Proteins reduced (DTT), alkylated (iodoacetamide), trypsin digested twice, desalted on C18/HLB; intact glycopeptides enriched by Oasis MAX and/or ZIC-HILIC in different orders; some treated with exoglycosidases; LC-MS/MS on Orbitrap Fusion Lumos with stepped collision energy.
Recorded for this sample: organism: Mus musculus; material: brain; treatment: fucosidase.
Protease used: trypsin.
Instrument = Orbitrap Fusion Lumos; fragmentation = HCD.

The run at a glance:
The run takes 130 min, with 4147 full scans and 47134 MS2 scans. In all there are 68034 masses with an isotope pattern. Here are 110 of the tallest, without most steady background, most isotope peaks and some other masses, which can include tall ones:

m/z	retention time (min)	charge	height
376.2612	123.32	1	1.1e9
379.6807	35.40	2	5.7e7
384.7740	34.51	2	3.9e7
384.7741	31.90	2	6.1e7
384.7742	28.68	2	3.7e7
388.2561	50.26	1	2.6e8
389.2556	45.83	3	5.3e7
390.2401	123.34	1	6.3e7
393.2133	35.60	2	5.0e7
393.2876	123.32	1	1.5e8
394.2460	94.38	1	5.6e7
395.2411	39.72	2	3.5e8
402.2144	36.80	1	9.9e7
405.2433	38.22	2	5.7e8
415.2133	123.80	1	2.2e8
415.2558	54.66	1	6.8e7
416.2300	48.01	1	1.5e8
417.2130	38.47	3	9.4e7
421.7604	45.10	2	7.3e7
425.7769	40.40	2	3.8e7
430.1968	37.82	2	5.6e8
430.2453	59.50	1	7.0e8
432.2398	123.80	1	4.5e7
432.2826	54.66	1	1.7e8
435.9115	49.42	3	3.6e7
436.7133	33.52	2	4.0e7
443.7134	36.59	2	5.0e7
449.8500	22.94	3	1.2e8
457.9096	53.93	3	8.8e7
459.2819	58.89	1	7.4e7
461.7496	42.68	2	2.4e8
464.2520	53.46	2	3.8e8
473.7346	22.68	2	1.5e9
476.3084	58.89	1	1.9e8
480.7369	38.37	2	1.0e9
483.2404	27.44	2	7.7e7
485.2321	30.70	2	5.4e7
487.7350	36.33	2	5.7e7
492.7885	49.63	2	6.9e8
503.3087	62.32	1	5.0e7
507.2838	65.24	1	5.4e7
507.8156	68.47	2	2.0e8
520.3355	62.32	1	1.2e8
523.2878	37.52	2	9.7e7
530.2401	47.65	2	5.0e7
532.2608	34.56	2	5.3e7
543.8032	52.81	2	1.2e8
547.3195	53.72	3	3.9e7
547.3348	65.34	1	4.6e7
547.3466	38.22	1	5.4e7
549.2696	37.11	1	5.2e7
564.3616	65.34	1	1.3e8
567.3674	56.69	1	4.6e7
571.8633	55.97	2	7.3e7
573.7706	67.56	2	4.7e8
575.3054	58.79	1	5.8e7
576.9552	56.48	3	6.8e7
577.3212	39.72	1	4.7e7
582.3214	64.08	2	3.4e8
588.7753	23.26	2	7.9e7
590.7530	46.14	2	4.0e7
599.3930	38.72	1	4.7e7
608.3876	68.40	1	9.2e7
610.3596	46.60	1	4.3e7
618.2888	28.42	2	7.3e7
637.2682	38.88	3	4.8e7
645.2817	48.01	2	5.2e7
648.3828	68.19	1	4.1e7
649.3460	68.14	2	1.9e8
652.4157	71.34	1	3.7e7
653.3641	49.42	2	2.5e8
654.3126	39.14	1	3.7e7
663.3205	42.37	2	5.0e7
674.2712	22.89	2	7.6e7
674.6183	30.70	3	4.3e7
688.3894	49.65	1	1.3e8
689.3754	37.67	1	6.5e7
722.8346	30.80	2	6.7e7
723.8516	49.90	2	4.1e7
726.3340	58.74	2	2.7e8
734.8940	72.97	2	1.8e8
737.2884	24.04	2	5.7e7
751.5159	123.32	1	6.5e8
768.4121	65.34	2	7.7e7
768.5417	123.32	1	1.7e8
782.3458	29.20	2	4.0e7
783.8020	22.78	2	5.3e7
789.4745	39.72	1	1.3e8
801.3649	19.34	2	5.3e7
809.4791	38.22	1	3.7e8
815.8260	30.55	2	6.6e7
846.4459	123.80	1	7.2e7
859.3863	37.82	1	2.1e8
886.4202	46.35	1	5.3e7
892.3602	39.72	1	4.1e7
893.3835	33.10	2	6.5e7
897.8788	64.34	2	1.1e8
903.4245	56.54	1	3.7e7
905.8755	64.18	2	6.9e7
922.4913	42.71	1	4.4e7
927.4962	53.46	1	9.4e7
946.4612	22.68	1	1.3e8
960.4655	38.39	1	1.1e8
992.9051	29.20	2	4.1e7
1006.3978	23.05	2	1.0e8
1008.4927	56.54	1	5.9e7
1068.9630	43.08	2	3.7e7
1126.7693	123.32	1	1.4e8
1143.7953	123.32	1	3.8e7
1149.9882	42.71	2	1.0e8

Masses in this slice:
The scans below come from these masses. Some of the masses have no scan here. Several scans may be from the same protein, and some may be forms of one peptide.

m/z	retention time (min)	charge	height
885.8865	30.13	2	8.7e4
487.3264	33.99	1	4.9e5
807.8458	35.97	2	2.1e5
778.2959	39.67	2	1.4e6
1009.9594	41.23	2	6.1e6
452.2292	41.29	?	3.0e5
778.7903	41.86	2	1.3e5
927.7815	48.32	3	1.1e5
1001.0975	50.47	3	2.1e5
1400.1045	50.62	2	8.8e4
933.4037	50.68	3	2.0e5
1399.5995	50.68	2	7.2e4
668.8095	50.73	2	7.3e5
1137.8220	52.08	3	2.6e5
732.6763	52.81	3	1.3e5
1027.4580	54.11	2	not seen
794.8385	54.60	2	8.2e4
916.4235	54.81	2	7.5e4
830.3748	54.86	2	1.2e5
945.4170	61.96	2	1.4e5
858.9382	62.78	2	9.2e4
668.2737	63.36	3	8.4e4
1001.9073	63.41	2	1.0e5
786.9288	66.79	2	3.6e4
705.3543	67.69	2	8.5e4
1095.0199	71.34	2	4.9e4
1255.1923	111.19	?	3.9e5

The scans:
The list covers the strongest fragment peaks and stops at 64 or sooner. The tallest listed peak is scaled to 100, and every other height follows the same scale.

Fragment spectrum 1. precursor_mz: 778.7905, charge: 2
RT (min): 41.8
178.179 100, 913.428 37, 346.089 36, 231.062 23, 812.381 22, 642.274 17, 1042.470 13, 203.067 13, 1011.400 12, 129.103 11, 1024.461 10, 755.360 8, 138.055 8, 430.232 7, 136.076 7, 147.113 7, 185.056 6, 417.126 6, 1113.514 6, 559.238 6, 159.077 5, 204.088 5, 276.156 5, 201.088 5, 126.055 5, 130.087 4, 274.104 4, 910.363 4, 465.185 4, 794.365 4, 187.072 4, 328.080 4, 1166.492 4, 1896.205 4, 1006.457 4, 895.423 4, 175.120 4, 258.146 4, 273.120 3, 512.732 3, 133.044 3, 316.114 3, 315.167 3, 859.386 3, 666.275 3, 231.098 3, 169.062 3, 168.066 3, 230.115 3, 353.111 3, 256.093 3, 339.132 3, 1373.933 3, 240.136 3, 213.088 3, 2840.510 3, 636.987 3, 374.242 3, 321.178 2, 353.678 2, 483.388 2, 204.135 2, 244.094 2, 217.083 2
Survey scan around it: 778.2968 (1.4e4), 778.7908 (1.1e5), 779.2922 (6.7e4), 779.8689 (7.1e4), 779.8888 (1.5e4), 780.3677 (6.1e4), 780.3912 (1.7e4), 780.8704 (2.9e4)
Possible peptides:
1. DDC[Carbamidomethyl]C[Carbamidomethyl]FDAN[Deamidated]QPEGK, probability 0.65
2. DDC[Carbamidomethyl]C[Carbamidomethyl]FDANQ[Deamidated]PEGK, probability 0.20
The site of the modification is ambiguous.
Source protein: Disintegrin and metalloproteinase domain-containing protein 10 (Adam10, O35598)
Peak identities for the leading candidate: [(129.103, "y1-H2O"), (130.087, "y1-NH3"), (133.044, "C(cam) immonium"), (147.113, "y1"), (203.067, "a2"), (204.135, "y2"), (231.062, "b2"), (315.167, "y3-H2O"), (430.232, "y4"), (859.386, "y8"), (1006.457, "y9"), (1166.492, "y10")]

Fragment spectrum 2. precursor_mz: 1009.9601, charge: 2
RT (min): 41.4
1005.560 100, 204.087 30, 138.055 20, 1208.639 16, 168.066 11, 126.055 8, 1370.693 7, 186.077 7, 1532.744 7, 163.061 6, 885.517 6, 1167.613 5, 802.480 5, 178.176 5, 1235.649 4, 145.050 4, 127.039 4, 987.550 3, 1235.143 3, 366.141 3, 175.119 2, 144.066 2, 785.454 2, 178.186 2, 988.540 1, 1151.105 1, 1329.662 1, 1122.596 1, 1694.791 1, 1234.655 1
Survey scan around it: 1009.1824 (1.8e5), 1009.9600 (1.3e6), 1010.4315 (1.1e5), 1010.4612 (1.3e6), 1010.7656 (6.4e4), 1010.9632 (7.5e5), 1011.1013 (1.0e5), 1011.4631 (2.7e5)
Possible peptides: none found

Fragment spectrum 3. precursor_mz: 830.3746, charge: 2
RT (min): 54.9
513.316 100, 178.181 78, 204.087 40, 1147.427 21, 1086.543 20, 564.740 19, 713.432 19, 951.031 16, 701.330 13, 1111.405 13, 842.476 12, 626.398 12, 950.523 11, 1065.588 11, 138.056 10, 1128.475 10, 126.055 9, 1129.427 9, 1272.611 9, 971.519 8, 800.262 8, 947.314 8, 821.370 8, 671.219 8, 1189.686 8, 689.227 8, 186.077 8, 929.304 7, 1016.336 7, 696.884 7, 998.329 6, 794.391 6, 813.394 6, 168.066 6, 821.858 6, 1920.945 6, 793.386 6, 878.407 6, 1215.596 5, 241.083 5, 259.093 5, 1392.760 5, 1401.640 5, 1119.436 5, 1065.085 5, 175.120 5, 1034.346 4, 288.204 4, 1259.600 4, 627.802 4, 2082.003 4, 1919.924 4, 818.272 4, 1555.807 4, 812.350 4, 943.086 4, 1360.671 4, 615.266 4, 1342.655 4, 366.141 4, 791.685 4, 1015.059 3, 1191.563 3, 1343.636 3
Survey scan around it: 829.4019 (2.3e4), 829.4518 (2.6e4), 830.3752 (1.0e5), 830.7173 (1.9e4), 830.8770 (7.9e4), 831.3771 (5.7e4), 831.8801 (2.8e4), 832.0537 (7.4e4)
Possible peptides:
1. EEEGEDEESLPQLR, probability 0.99
Source protein: Junctophilin-4 (Jph4, Q80WT0)
Peak identities: [(175.120, "y1"), (241.083, "b2-H2O"), (259.093, "b2"), (288.204, "y2"), (513.316, "y4"), (626.398, "y5"), (627.802, "y11-H2O++"), (671.219, "b6-H2O"), (689.227, "b6"), (701.330, "y12++"), (713.432, "y6"), (800.262, "b7-H2O"), (818.272, "b7"), (821.370, "precursor-H2O++"), (821.858, "precursor-NH3++"), (842.476, "y7"), (929.304, "b8-H2O"), (947.314, "b8"), (971.519, "y8"), (1016.336, "b9-H2O"), (1034.346, "b9"), (1086.543, "y9"), (1119.436, "a10"), (1129.427, "b10-H2O"), (1147.427, "b10"), (1215.596, "y10"), (1272.611, "y11"), (1401.640, "y12")]

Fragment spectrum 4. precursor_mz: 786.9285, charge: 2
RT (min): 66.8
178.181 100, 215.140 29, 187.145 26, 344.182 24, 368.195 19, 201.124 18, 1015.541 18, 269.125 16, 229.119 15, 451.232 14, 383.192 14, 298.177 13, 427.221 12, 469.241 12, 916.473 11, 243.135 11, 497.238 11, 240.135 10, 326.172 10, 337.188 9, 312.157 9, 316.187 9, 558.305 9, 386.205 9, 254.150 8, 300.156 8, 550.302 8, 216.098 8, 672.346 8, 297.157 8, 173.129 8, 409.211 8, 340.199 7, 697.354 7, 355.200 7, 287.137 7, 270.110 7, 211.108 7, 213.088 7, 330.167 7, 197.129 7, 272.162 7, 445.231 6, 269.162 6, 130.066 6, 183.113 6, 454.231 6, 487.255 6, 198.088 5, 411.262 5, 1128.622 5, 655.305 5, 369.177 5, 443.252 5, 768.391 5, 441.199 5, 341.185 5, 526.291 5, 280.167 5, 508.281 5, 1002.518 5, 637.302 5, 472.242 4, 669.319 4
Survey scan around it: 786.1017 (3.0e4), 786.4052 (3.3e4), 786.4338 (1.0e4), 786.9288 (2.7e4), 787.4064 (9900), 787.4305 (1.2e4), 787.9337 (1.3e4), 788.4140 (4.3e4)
Possible peptides:
1. ITTEIVMLNPANTR, probability 0.99
Source protein: Gamma-aminobutyric acid type B receptor subunit 1 (Gabbr1, Q9WV18)
Peak identities: [(187.145, "a2"), (197.129, "b2-H2O"), (215.140, "b2"), (269.125, "int(ANT-H2O)"), (287.137, "int(ANT)"), (298.177, "b3-H2O"), (316.187, "b3"), (326.172, "int(TEI-H2O)"), (344.182, "int(TEI)"), (427.221, "b4-H2O"), (443.252, "int(TEIV)"), (445.231, "b4"), (508.281, "y9++"), (558.305, "b5"), (672.346, "y6"), (768.391, "y7-NH3"), (916.473, "y8"), (1015.541, "b9"), (1128.622, "y10")]

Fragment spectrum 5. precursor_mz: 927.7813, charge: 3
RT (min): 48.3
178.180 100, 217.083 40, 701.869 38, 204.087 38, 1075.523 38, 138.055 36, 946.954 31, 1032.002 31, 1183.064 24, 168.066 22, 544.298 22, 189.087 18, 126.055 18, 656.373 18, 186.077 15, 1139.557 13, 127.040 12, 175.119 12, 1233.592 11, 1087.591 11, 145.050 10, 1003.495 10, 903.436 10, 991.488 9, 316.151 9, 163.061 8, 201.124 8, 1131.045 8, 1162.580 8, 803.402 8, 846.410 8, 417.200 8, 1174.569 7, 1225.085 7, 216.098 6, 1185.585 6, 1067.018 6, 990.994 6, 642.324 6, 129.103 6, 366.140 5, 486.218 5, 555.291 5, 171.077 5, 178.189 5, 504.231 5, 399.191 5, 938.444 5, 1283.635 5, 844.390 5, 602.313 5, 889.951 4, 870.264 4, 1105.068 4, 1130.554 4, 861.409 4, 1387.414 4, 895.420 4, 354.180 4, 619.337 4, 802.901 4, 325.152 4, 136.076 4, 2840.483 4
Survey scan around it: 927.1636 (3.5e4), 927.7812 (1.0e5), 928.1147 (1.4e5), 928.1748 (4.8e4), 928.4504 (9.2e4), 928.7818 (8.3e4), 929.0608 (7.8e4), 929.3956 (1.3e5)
Possible peptides:
1. SEVTSQSGLSNSSDSLDSSTRPPSVTR, probability 0.99
Source protein: Disks large-associated protein 4 (Dlgap4, B1AZP2)
Peak identities: [(175.119, "y1"), (189.087, "a2"), (201.124, "int(VT)"), (216.098, "int(SQ)"), (217.083, "b2"), (316.151, "b3"), (399.191, "b4-H2O"), (417.200, "b4"), (486.218, "b5-H2O"), (504.231, "b5"), (544.298, "y10++"), (656.373, "y6"), (701.869, "y13++"), (802.901, "y15++"), (846.410, "y16++"), (903.436, "y17++"), (938.444, "y18-NH3++"), (946.954, "y18++"), (1003.495, "y19++"), (1032.002, "y20++"), (1067.018, "y21-NH3++"), (1075.523, "y21++"), (1087.591, "y10"), (1130.554, "y22-H2O++"), (1131.045, "y22-NH3++"), (1139.557, "y22++"), (1183.064, "y23++"), (1185.585, "y11-NH3"), (1225.085, "y24-NH3++"), (1233.592, "y24++")]

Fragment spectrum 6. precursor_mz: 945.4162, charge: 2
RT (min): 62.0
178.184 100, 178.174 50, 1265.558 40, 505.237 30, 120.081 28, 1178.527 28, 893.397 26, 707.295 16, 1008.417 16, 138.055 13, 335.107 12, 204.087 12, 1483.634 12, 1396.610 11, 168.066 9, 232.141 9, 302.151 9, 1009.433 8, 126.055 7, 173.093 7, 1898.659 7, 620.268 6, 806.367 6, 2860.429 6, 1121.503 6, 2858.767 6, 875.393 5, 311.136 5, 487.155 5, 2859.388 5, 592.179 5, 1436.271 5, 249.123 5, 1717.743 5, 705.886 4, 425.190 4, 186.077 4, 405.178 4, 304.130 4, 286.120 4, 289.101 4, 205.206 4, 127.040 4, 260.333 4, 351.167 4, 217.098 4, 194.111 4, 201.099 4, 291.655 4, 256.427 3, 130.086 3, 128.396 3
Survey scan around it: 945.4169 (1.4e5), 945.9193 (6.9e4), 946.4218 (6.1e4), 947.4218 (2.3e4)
Possible peptides:
1. ATFSSMSGLDSVSDSGEGR, probability 0.99
Source protein: LIM domain only 7 (Lmo7, A0AAQ4VMW3)
Peak identities: [(120.081, "F immonium"), (173.093, "b2"), (232.141, "y2"), (249.123, "int(TF)"), (302.151, "b3-H2O"), (505.237, "y5"), (620.268, "y6"), (707.295, "y7"), (806.367, "y8"), (875.393, "y9-H2O"), (893.397, "y9"), (1008.417, "y10"), (1121.503, "y11"), (1178.527, "y12"), (1265.558, "y13"), (1396.610, "y14"), (1483.634, "y15"), (1717.743, "y17")]

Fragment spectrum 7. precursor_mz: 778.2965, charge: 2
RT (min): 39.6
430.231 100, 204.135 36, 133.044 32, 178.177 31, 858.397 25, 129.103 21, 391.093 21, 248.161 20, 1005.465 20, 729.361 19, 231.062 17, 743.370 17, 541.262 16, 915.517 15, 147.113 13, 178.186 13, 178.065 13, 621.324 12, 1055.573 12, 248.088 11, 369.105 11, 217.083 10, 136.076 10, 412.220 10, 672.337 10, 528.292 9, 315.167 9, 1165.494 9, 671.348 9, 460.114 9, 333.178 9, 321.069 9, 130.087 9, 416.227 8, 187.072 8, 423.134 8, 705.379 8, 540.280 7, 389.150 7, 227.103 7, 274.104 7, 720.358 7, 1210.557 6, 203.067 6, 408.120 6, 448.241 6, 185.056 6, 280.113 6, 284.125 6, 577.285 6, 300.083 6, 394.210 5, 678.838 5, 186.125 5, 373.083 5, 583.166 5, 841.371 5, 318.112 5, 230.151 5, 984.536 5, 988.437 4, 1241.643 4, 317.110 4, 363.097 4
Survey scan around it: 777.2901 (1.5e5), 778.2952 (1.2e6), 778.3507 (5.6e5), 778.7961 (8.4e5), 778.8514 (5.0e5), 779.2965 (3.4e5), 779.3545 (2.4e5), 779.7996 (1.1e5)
Possible peptides:
1. DDC[Carbamidomethyl]C[Carbamidomethyl]FDANQPEGK, probability 0.99
Source protein: Disintegrin and metalloproteinase domain-containing protein 10 (Adam10, O35598)
Peak identities: [(129.103, "y1-H2O"), (130.087, "y1-NH3"), (133.044, "C(cam) immonium"), (147.113, "y1"), (186.125, "y2-H2O"), (187.072, "int(DA)"), (203.067, "a2"), (204.135, "y2"), (227.103, "int(PE)"), (231.062, "b2"), (284.125, "int(PEG)"), (315.167, "y3-H2O"), (321.069, "int(C[Carbamidomethyl]C[Carbamidomethyl])"), (333.178, "y3"), (363.097, "a3"), (373.083, "b3-H2O"), (391.093, "b3"), (412.220, "y4-H2O"), (423.134, "int(C[Carbamidomethyl]FD)"), (430.231, "y4"), (540.280, "y5-H2O"), (541.262, "y5-NH3"), (583.166, "int(DC[Carbamidomethyl]C[Carbamidomethyl]F)"), (672.337, "y6"), (743.370, "y7"), (841.371, "y8-NH3"), (858.397, "y8"), (988.437, "y9-NH3"), (1005.465, "y9"), (1165.494, "y10")]

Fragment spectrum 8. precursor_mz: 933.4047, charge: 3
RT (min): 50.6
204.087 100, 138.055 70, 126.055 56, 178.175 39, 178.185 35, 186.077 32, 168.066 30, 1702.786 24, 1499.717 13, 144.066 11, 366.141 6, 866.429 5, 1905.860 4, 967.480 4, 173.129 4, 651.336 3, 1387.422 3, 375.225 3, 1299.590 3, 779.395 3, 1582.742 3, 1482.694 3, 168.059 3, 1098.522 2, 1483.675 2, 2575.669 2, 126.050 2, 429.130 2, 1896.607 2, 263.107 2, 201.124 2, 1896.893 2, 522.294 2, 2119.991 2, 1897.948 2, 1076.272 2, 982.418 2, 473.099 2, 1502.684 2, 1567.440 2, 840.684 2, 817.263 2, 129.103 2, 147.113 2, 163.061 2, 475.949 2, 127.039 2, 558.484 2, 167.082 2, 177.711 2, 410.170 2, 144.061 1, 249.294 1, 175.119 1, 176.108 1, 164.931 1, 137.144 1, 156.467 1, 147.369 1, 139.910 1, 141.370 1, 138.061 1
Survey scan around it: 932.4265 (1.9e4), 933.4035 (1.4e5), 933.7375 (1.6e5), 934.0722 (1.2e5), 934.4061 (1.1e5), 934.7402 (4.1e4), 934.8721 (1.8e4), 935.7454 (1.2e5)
Possible peptides:
1. SISN[Glycan:HexNAc4Hex3]MTSQEFVEK, probability 0.90
Source protein: Gamma-aminobutyric acid type B receptor subunit 1 (Gabbr1, Q9WV18)
Peak identities: [(129.103, "y1-H2O"), (138.055, "ox HexNAc fragment"), (144.066, "ox HexNAc fragment"), (147.113, "y1"), (168.066, "ox HexNAc-2H2O"), (173.129, "a2"), (186.077, "ox HexNAc-H2O"), (201.124, "b2"), (204.087, "ox HexNAc"), (366.141, "ox HexHexNAc"), (375.225, "y3"), (522.294, "y4"), (651.336, "y5"), (779.395, "y6"), (866.429, "y7"), (967.480, "y8"), (1098.522, "y9"), (1299.590, "y11"), (1499.717, "Y0"), (1702.786, "Y1"), (1905.860, "Y2")]

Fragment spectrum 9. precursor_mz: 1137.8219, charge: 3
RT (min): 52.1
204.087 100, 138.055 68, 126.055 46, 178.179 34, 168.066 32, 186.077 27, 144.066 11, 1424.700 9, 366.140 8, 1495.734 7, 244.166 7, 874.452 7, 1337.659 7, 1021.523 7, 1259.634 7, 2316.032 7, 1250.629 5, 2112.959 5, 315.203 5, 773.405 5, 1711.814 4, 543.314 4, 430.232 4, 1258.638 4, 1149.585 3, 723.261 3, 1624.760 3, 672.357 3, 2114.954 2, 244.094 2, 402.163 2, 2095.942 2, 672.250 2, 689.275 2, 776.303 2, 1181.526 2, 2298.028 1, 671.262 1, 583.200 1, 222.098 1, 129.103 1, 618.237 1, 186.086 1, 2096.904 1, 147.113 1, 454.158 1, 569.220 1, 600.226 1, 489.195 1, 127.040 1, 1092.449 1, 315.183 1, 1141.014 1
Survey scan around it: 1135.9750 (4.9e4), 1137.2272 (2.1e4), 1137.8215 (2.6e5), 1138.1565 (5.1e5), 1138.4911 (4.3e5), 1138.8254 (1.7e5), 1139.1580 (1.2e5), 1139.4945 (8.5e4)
Possible peptides:
1. GTN[Glycan:HexNAc4Hex3]ESEASSTQFTTEIDAPK, probability 0.90
Source protein: Tenascin-R (Tnr, Q8BYI9)
Peak identities: [(129.103, "y1-H2O"), (138.055, "ox HexNAc fragment"), (144.066, "ox HexNAc fragment"), (147.113, "y1"), (168.066, "ox HexNAc-2H2O"), (186.077, "ox HexNAc-H2O"), (204.087, "ox HexNAc"), (244.094, "int(NE)"), (244.166, "y2"), (315.203, "y3"), (366.140, "ox HexHexNAc"), (402.163, "b4"), (430.232, "y4"), (489.195, "b5"), (543.314, "y5"), (600.226, "b6-H2O"), (618.237, "b6"), (671.262, "b7-H2O"), (672.250, "b7-NH3"), (672.357, "y6"), (689.275, "b7"), (773.405, "y7"), (776.303, "b8"), (874.452, "y8"), (1021.523, "y9"), (1092.449, "b11"), (1149.585, "y10"), (1250.629, "y11"), (1337.659, "y12"), (1424.700, "y13"), (1495.734, "y14"), (1624.760, "y15"), (1711.814, "y16"), (2112.959, "Y0"), (2316.032, "Y1")]

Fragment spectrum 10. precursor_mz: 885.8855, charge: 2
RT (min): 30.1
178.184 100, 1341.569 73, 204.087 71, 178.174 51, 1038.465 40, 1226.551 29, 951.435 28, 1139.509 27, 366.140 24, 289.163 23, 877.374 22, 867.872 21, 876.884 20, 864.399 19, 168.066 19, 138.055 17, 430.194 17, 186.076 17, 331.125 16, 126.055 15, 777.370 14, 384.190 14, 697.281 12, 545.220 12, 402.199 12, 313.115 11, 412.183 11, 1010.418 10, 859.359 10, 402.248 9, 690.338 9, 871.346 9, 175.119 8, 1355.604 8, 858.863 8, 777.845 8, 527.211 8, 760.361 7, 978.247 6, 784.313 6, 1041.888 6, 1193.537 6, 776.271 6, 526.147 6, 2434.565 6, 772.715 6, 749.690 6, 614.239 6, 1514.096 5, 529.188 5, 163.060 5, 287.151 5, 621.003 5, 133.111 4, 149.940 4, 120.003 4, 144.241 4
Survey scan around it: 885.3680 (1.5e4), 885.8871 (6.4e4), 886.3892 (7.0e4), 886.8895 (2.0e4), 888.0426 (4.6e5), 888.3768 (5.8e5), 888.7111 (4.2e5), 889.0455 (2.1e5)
Possible peptides:
1. ESNVDSTSSSSC[Carbamidomethyl]QINR, probability 0.99
Source protein: Striatin (Strn, O55106)
Peak identities: [(175.119, "y1"), (289.163, "y2"), (313.115, "b3-H2O"), (331.125, "b3"), (402.199, "a4"), (402.248, "y3"), (412.183, "b4-H2O"), (430.194, "b4"), (527.211, "b5-H2O"), (545.220, "b5"), (614.239, "b6-H2O"), (690.338, "y5"), (777.370, "y6"), (777.845, "y14++"), (864.399, "y7"), (876.884, "precursor-H2O++"), (877.374, "precursor-NH3++"), (951.435, "y8"), (1038.465, "y9"), (1139.509, "y10"), (1226.551, "y11"), (1341.569, "y12")]

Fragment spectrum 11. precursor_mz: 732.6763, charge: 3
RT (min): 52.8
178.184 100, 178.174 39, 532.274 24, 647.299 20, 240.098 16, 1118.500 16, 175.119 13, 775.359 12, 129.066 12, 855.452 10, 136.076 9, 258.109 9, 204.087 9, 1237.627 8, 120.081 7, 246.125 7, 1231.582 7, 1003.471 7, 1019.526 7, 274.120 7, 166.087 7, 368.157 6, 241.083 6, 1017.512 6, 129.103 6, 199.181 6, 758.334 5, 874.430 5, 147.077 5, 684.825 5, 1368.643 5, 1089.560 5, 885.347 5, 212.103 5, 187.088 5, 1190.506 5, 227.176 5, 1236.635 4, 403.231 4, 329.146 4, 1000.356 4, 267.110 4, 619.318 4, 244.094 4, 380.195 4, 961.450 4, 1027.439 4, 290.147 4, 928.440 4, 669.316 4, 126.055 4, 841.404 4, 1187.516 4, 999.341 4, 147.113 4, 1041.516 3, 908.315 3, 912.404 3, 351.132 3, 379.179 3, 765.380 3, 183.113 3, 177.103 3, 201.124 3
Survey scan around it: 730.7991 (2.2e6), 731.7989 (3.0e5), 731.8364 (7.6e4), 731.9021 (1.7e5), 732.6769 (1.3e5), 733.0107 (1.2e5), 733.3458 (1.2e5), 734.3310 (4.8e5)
Possible peptides:
1. EQQEAIEHIDEVQN[Deamidated]EIDR, probability 0.99
Source protein: Isoform 2 of Protein SET (Set, Q9EQU5-2) (or a close relative)
Peak identities: [(175.119, "y1"), (240.098, "b2-H2O"), (241.083, "b2-NH3"), (258.109, "b2"), (290.147, "y2"), (329.146, "int(QEA)"), (368.157, "b3-H2O"), (379.179, "y6-H2O++"), (380.195, "int(IEH)"), (403.231, "y3"), (532.274, "y4"), (647.299, "y5"), (684.825, "y11++"), (758.334, "y6-NH3"), (775.359, "y6"), (841.404, "y14++"), (874.430, "y7"), (961.450, "y16-NH3++"), (1003.471, "y8"), (1118.500, "y9"), (1231.582, "y10"), (1368.643, "y11")]

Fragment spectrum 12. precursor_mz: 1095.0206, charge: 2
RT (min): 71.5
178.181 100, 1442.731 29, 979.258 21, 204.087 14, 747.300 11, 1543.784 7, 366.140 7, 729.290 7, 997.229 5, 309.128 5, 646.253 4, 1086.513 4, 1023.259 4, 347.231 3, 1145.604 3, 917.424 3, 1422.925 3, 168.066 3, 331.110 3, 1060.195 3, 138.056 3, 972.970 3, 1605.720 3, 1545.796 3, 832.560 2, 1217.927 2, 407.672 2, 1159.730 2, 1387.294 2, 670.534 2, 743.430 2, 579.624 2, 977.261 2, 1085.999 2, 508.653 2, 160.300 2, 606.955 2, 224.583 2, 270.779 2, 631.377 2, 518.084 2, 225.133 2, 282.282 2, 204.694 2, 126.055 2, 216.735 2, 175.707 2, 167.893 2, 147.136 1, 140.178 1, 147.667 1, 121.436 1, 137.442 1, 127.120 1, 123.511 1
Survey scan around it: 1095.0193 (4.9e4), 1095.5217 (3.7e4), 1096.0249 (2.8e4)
Possible peptides:
1. EDQC[Carbamidomethyl]LTPEAWNVDQGVISK, probability 0.90
Source protein: Striatin (Strn, O55106)
Peak identities: [(347.231, "y3"), (631.377, "y6"), (646.253, "b5"), (729.290, "b6-H2O"), (747.300, "b6"), (972.970, "y17++"), (1085.999, "precursor-H2O++"), (1086.513, "precursor-NH3++"), (1145.604, "y10"), (1442.731, "y13"), (1543.784, "y14")]

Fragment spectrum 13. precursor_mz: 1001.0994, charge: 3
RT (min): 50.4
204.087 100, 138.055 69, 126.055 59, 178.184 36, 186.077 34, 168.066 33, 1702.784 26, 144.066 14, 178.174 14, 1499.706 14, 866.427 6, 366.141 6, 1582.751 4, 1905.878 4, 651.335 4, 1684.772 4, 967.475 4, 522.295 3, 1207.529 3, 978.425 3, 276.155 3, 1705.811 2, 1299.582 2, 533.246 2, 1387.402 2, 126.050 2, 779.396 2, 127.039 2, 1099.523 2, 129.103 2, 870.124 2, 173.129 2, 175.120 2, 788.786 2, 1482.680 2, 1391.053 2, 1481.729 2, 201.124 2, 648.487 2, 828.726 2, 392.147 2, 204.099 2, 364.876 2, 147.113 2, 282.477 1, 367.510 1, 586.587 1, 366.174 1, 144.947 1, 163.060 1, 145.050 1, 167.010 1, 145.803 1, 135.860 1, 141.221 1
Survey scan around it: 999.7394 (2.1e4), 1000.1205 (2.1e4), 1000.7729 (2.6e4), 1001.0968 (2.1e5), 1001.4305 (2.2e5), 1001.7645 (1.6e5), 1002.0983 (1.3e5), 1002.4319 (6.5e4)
Possible peptides:
1. SISNMTSQEFVEK carrying about 1502 Da of N-glycan of unsettled composition, probability 0.90
Source protein: Gamma-aminobutyric acid type B receptor subunit 1 (Gabbr1, Q9WV18)
Peak identities: [(129.103, "y1-H2O"), (138.055, "ox HexNAc fragment"), (144.066, "ox HexNAc fragment"), (147.113, "y1"), (168.066, "ox HexNAc-2H2O"), (173.129, "a2"), (186.077, "ox HexNAc-H2O"), (201.124, "b2"), (204.087, "ox HexNAc"), (276.155, "y2"), (366.141, "ox HexHexNAc"), (522.295, "y4"), (533.246, "b5"), (651.335, "y5"), (779.396, "y6"), (866.427, "y7"), (967.475, "y8"), (978.425, "b9"), (1207.529, "b11-NH3"), (1299.582, "y11"), (1499.706, "Y0"), (1702.784, "Y1"), (1905.878, "Y2")]

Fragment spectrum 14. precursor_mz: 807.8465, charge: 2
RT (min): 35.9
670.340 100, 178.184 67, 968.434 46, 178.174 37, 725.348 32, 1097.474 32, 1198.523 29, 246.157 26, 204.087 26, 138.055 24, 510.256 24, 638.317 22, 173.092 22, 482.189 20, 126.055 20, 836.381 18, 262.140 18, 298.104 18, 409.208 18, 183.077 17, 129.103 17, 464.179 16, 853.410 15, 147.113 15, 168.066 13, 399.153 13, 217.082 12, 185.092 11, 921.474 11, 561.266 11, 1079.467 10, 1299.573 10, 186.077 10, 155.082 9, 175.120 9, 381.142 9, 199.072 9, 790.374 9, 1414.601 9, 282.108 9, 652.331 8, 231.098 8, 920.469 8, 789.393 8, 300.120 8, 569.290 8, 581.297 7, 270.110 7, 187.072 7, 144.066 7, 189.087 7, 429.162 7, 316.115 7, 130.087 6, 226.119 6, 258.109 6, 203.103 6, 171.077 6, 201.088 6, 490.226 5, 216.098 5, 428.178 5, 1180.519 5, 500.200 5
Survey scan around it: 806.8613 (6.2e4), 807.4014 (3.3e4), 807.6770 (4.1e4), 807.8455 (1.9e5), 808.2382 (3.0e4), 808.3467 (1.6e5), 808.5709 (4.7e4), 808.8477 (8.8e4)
Possible peptides:
1. EADTTEDQSGATFDK, probability 0.99
Source protein: Sodium/potassium-transporting ATPase subunit alpha-2 (Atp1a2, Q6PIE5)
Peak identities: [(129.103, "y1-H2O"), (130.087, "y1-NH3"), (147.113, "y1"), (173.092, "a2"), (183.077, "b2-H2O"), (185.092, "int(TT-H2O)"), (187.072, "int(AD)"), (189.087, "int(DT-CO)"), (199.072, "int(DT-H2O)"), (201.088, "b2"), (203.103, "int(TT)"), (216.098, "int(QS)"), (217.082, "int(DT)"), (231.098, "int(TE)"), (262.140, "y2"), (298.104, "b3-H2O"), (316.115, "b3"), (399.153, "b4-H2O"), (409.208, "y3"), (500.200, "b5-H2O"), (510.256, "y4"), (581.297, "y5"), (638.317, "y6"), (725.348, "y7"), (836.381, "y8-NH3"), (853.410, "y8"), (968.434, "y9"), (1079.467, "y10-H2O"), (1097.474, "y10"), (1180.519, "y11-H2O"), (1198.523, "y11"), (1299.573, "y12"), (1414.601, "y13")]

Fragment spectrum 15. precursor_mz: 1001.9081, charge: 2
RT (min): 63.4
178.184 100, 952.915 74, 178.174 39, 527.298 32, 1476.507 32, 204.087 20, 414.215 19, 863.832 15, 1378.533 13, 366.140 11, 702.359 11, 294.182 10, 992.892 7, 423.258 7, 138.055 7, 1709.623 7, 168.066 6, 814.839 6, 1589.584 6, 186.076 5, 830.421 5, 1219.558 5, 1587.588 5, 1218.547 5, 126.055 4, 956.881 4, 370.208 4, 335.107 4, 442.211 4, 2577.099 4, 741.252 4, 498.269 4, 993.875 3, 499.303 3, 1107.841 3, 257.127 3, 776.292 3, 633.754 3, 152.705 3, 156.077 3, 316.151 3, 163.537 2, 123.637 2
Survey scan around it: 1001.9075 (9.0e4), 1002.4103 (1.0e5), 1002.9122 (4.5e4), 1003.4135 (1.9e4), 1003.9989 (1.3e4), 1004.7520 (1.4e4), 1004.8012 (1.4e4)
Possible peptides:
1. KEAES[Phospho]C[Carbamidomethyl]DC[Carbamidomethyl]LQGFQLTH, probability 0.90
2. IYHLPDAES[Phospho]DEDEDFK, probability 0.05
More than one sequence is compatible with the scan.
Source protein: Tubulin beta-4B chain (Tubb4b, P68372) (or a close relative)
Peak identities for the leading candidate: [(156.077, "y1"), (257.127, "y2"), (370.208, "y3"), (498.269, "y4"), (702.359, "y6"), (830.421, "y7"), (952.915, "precursor-H3PO4++"), (992.892, "precursor-H2O++"), (1218.547, "y10"), (1219.558, "y10 13C")]

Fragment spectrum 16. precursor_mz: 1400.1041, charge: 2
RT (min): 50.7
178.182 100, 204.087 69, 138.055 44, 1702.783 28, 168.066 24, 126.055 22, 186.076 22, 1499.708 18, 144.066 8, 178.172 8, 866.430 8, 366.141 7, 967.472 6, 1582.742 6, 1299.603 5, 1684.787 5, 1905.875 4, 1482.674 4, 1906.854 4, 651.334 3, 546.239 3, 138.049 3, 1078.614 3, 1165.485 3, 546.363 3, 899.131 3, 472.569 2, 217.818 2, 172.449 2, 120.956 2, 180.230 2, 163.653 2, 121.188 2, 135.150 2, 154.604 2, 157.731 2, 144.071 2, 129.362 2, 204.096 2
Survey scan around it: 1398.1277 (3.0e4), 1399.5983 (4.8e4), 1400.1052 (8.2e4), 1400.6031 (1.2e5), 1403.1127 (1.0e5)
Possible peptides:
1. SISN[Glycan:HexNAc4Hex3]MTSQEFVEK via the M+1 peak, probability 0.90
Source protein: Gamma-aminobutyric acid type B receptor subunit 1 (Gabbr1, Q9WV18)
Peak identities: [(138.055, "ox HexNAc fragment"), (144.066, "ox HexNAc fragment"), (168.066, "ox HexNAc-2H2O"), (186.076, "ox HexNAc-H2O"), (204.087, "ox HexNAc"), (366.141, "ox HexHexNAc"), (651.334, "y5"), (866.430, "y7"), (967.472, "y8"), (1299.603, "y11"), (1499.708, "Y0"), (1702.783, "Y1"), (1905.875, "Y2")]

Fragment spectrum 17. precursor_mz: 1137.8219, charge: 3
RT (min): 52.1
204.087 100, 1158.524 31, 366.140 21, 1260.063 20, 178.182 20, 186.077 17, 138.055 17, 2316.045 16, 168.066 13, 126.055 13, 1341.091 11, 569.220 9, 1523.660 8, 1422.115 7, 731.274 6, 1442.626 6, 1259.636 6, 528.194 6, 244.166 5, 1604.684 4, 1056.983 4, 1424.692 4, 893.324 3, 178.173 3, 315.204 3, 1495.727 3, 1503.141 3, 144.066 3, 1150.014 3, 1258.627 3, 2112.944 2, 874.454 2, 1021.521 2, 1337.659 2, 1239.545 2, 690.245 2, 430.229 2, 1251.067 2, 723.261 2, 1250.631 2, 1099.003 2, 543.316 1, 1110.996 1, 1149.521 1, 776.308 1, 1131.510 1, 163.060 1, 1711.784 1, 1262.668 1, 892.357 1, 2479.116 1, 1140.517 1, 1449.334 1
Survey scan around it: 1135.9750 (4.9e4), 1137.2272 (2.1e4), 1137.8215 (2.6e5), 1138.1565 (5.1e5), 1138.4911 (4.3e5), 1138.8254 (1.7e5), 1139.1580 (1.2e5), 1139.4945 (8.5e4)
Possible peptides:
1. GTN[Glycan:HexNAc4Hex3]ESEASSTQFTTEIDAPK, probability 0.90
Source protein: Tenascin-R (Tnr, Q8BYI9)
Peak identities: [(138.055, "ox HexNAc fragment"), (144.066, "ox HexNAc fragment"), (168.066, "ox HexNAc-2H2O"), (186.077, "ox HexNAc-H2O"), (204.087, "ox HexNAc"), (244.166, "y2"), (315.204, "y3"), (366.140, "ox HexHexNAc"), (430.229, "y4"), (528.194, "ox Hex2HexNAc"), (543.316, "y5"), (776.308, "b8"), (874.454, "y8"), (1021.521, "y9"), (1056.983, "Y0++"), (1158.524, "Y1++"), (1250.631, "y11"), (1260.063, "Y2++"), (1337.659, "y12"), (1341.091, "Y3++"), (1422.115, "Y4++"), (1424.692, "y13"), (1495.727, "y14"), (1503.141, "Y5++"), (2112.944, "Y0"), (2316.045, "Y1")]

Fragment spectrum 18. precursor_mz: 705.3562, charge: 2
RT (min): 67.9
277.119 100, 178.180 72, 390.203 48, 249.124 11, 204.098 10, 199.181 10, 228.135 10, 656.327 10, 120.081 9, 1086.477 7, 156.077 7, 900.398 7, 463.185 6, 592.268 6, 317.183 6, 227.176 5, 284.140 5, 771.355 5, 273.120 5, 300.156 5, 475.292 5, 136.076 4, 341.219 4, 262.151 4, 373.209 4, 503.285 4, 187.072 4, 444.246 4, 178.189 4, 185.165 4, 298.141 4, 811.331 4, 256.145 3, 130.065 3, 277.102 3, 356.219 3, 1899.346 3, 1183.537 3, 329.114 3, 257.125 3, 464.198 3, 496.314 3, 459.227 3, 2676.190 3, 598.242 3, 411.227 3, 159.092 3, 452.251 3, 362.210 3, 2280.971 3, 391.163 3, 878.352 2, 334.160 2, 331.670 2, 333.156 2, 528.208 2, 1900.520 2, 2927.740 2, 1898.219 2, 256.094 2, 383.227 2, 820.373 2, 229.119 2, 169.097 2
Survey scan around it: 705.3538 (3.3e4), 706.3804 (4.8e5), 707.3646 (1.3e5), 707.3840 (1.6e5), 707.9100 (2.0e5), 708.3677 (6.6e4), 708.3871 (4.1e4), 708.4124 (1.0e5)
Possible peptides:
1. LLPWEDPDAPEK, probability 0.90
Source protein: Inactive tyrosine-protein kinase PEAK1 (Peak1, Q69Z38)
Peak identities: [(159.092, "W immonium"), (199.181, "a2"), (227.176, "b2"), (373.209, "y3"), (444.246, "y4"), (592.268, "y10++"), (656.327, "y6"), (771.355, "y7"), (900.398, "y8"), (1086.477, "y9"), (1183.537, "y10")]

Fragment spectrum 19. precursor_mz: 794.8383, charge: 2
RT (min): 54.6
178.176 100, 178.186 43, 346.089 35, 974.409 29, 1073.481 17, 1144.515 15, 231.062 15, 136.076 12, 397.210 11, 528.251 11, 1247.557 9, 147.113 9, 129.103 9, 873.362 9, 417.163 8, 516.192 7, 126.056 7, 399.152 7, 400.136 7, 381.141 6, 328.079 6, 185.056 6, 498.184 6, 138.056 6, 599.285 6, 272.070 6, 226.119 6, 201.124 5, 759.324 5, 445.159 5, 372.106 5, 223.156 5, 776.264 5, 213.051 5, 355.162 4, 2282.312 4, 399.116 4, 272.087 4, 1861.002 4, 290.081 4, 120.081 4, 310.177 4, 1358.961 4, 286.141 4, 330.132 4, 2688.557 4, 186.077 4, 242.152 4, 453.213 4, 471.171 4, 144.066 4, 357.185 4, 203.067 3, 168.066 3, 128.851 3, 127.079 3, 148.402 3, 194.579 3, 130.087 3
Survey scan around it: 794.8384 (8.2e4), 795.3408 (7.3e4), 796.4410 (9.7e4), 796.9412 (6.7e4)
Possible peptides:
1. DN[Deamidated]DVAVTNC[Carbamidomethyl]AMSYK, probability 0.98
Source protein: Tenascin-R (Tnr, Q8BYI9)
Peak identities: [(129.103, "y1-H2O"), (130.087, "y1-NH3"), (136.076, "Y immonium"), (147.113, "y1"), (203.067, "a2"), (213.051, "b2-H2O"), (231.062, "b2"), (286.141, "int(DVA)"), (310.177, "y2"), (328.079, "b3-H2O"), (330.132, "int(N[Deamidated]DV)"), (346.089, "b3"), (397.210, "y3"), (417.163, "a4"), (445.159, "b4"), (498.184, "b5-H2O"), (516.192, "b5"), (528.251, "y4"), (599.285, "y5"), (759.324, "y6"), (873.362, "y7"), (974.409, "y8"), (1073.481, "y9"), (1144.515, "y10")]

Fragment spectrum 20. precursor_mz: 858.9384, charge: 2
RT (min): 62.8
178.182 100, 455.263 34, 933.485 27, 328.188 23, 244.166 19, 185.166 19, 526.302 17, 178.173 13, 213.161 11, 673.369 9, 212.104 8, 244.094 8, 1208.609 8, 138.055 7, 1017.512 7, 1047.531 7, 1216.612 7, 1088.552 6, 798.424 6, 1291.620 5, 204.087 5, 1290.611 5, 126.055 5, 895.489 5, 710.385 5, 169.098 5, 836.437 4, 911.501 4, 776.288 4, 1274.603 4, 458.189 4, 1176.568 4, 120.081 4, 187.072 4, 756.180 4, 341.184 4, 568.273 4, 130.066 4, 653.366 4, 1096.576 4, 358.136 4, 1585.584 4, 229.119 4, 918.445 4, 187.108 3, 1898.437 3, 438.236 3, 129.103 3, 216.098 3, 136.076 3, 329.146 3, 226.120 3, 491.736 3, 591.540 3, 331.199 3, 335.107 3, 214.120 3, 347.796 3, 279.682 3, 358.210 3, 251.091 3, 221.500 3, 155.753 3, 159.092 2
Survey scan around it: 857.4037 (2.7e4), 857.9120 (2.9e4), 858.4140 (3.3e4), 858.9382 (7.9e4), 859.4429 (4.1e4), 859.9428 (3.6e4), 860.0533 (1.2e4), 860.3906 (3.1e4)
Possible peptides:
1. VIDVNENPYFAPNPK, probability 0.99
Source protein: Cadherin-2 (Cdh2, P15116)
Peak identities: [(120.081, "F immonium"), (129.103, "y1-H2O"), (136.076, "Y immonium"), (185.166, "a2"), (213.161, "b2"), (244.166, "y2"), (328.188, "b3"), (329.146, "int(DVN)"), (341.184, "y3-NH3"), (358.136, "int(NEN)"), (358.210, "y3"), (438.236, "y4-NH3"), (455.263, "y4"), (458.189, "int(DVNE)"), (526.302, "y5"), (673.369, "y6"), (836.437, "y7"), (933.485, "y8"), (1047.531, "y9"), (1176.568, "y10"), (1290.611, "y11"), (1291.620, "y11 13C")]

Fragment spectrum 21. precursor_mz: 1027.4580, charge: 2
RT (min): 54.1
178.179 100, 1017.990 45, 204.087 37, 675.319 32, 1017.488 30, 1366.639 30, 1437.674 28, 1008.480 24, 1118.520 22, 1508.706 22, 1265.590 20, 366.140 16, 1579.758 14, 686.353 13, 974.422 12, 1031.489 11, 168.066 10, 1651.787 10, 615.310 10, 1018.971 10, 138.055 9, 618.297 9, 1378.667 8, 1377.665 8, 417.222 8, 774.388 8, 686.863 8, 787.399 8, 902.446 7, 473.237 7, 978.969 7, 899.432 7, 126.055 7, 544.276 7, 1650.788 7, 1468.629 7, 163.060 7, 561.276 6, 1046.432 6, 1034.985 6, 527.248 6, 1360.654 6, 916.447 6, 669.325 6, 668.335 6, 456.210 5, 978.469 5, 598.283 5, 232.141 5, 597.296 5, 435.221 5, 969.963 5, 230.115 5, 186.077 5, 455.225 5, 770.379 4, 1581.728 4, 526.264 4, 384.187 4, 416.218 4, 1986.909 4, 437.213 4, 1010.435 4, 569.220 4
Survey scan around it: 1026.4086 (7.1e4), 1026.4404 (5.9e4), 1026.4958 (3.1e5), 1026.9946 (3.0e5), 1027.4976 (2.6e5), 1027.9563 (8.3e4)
Possible peptides:
1. ENTQIDDTEPLS[Phospho]PVSNSK, probability 0.40
Source protein: TP53-binding protein 1 (Tp53bp1, P70399), if the peptide is right
Peak identities: [(435.221, "y4"), (978.469, "precursor-H3PO4++"), (978.969, "precursor-H3PO4++ 13C"), (1008.480, "y9"), (1046.432, "b9"), (1468.629, "y13")]

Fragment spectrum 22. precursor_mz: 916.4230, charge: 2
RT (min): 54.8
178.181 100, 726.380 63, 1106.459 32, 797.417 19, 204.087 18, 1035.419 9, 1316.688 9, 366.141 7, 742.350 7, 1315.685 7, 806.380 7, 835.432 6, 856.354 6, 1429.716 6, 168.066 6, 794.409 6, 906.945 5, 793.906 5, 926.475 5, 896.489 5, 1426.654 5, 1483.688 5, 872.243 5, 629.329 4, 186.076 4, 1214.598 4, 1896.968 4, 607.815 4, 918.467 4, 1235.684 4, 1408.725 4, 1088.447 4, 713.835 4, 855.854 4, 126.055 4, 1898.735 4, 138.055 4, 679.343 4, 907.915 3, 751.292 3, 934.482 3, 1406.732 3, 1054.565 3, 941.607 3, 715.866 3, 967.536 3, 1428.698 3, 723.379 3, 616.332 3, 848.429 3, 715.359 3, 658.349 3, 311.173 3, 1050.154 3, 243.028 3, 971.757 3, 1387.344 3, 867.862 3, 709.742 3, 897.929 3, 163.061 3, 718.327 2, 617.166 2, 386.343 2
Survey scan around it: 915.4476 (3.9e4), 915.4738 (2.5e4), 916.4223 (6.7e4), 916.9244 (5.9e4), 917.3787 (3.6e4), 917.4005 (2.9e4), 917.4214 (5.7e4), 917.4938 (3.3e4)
Possible peptides:
1. GYQGPDC[Carbamidomethyl]SAVAPPEDLR, probability 0.99
Source protein: Tenascin-R (Tnr, Q8BYI9)
Peak identities: [(629.329, "y5"), (713.835, "y13++"), (726.380, "y6"), (742.350, "y14++"), (797.417, "y7"), (806.380, "y15++"), (896.489, "y8"), (907.915, "precursor-NH3++"), (967.536, "y9"), (1035.419, "b10"), (1054.565, "y10"), (1088.447, "b11-H2O"), (1106.459, "b11"), (1214.598, "y11"), (1426.654, "y13"), (1483.688, "y14")]

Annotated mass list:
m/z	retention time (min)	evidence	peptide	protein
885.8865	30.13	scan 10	ESNVDSTSSSSC[Carbamidomethyl]QINR	Strn
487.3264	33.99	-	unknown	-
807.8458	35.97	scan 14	EADTTEDQSGATFDK	Atp1a2
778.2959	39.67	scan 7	DDC[Carbamidomethyl]C[Carbamidomethyl]FDANQPEGK	Adam10
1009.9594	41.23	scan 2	unknown	-
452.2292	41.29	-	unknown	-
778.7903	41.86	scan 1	DDC[Carbamidomethyl]C[Carbamidomethyl]FDAN[Deamidated]QPEGK (site uncertain)	Adam10
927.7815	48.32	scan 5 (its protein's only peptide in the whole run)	SEVTSQSGLSNSSDSLDSSTRPPSVTR	Dlgap4 (rests on one peptide)
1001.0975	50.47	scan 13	SISNMTSQEFVEK, glycosylated (about 1502 Da of glycan, composition uncertain)	Gabbr1
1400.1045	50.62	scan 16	SISN[Glycan:HexNAc4Hex3]MTSQEFVEK via the M+1 peak	Gabbr1
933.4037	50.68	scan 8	SISN[Glycan:HexNAc4Hex3]MTSQEFVEK	Gabbr1
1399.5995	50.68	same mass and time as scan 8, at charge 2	SISN[Glycan:HexNAc4Hex3]MTSQEFVEK	Gabbr1
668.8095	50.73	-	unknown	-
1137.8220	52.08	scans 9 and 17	GTN[Glycan:HexNAc4Hex3]ESEASSTQFTTEIDAPK	Tnr
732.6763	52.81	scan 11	EQQEAIEHIDEVQN[Deamidated]EIDR	Set (or a close relative)
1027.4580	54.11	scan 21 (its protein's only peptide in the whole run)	ENTQIDDTEPLS[Phospho]PVSNSK (only a guess)	Tp53bp1, if the peptide is right (rests on one peptide)
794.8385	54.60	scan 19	DN[Deamidated]DVAVTNC[Carbamidomethyl]AMSYK	Tnr
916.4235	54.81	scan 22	GYQGPDC[Carbamidomethyl]SAVAPPEDLR	Tnr
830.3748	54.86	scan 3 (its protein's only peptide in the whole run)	EEEGEDEESLPQLR	Jph4 (rests on one peptide)
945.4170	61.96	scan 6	ATFSSMSGLDSVSDSGEGR	Lmo7
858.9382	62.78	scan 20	VIDVNENPYFAPNPK	Cdh2
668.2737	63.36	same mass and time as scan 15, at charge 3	KEAES[Phospho]C[Carbamidomethyl]DC[Carbamidomethyl]LQGFQLTH	Tubb4b (or a close relative)
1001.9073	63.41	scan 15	KEAES[Phospho]C[Carbamidomethyl]DC[Carbamidomethyl]LQGFQLTH	Tubb4b (or a close relative)
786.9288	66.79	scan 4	ITTEIVMLNPANTR	Gabbr1
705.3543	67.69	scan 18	LLPWEDPDAPEK	Peak1
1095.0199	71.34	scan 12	EDQC[Carbamidomethyl]LTPEAWNVDQGVISK	Strn
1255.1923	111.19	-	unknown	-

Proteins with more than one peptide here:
- Scans 4, 8, 13 and 16: 2 peptides of Gamma-aminobutyric acid type B receptor subunit 1 (Gabbr1, Q9WV18). These scans cover residues 422-448 of its 960 residues.
- Scans 9, 17, 19 and 22: 3 peptides of Tenascin-R (Tnr, Q8BYI9). These scans cover residues 317-333, 579-598 and 1282-1295 of its 1358 residues.
- Scans 10 and 12: 2 peptides of Striatin (Strn, O55106). These scans cover residues 313-331 and 654-669 of its 780 residues.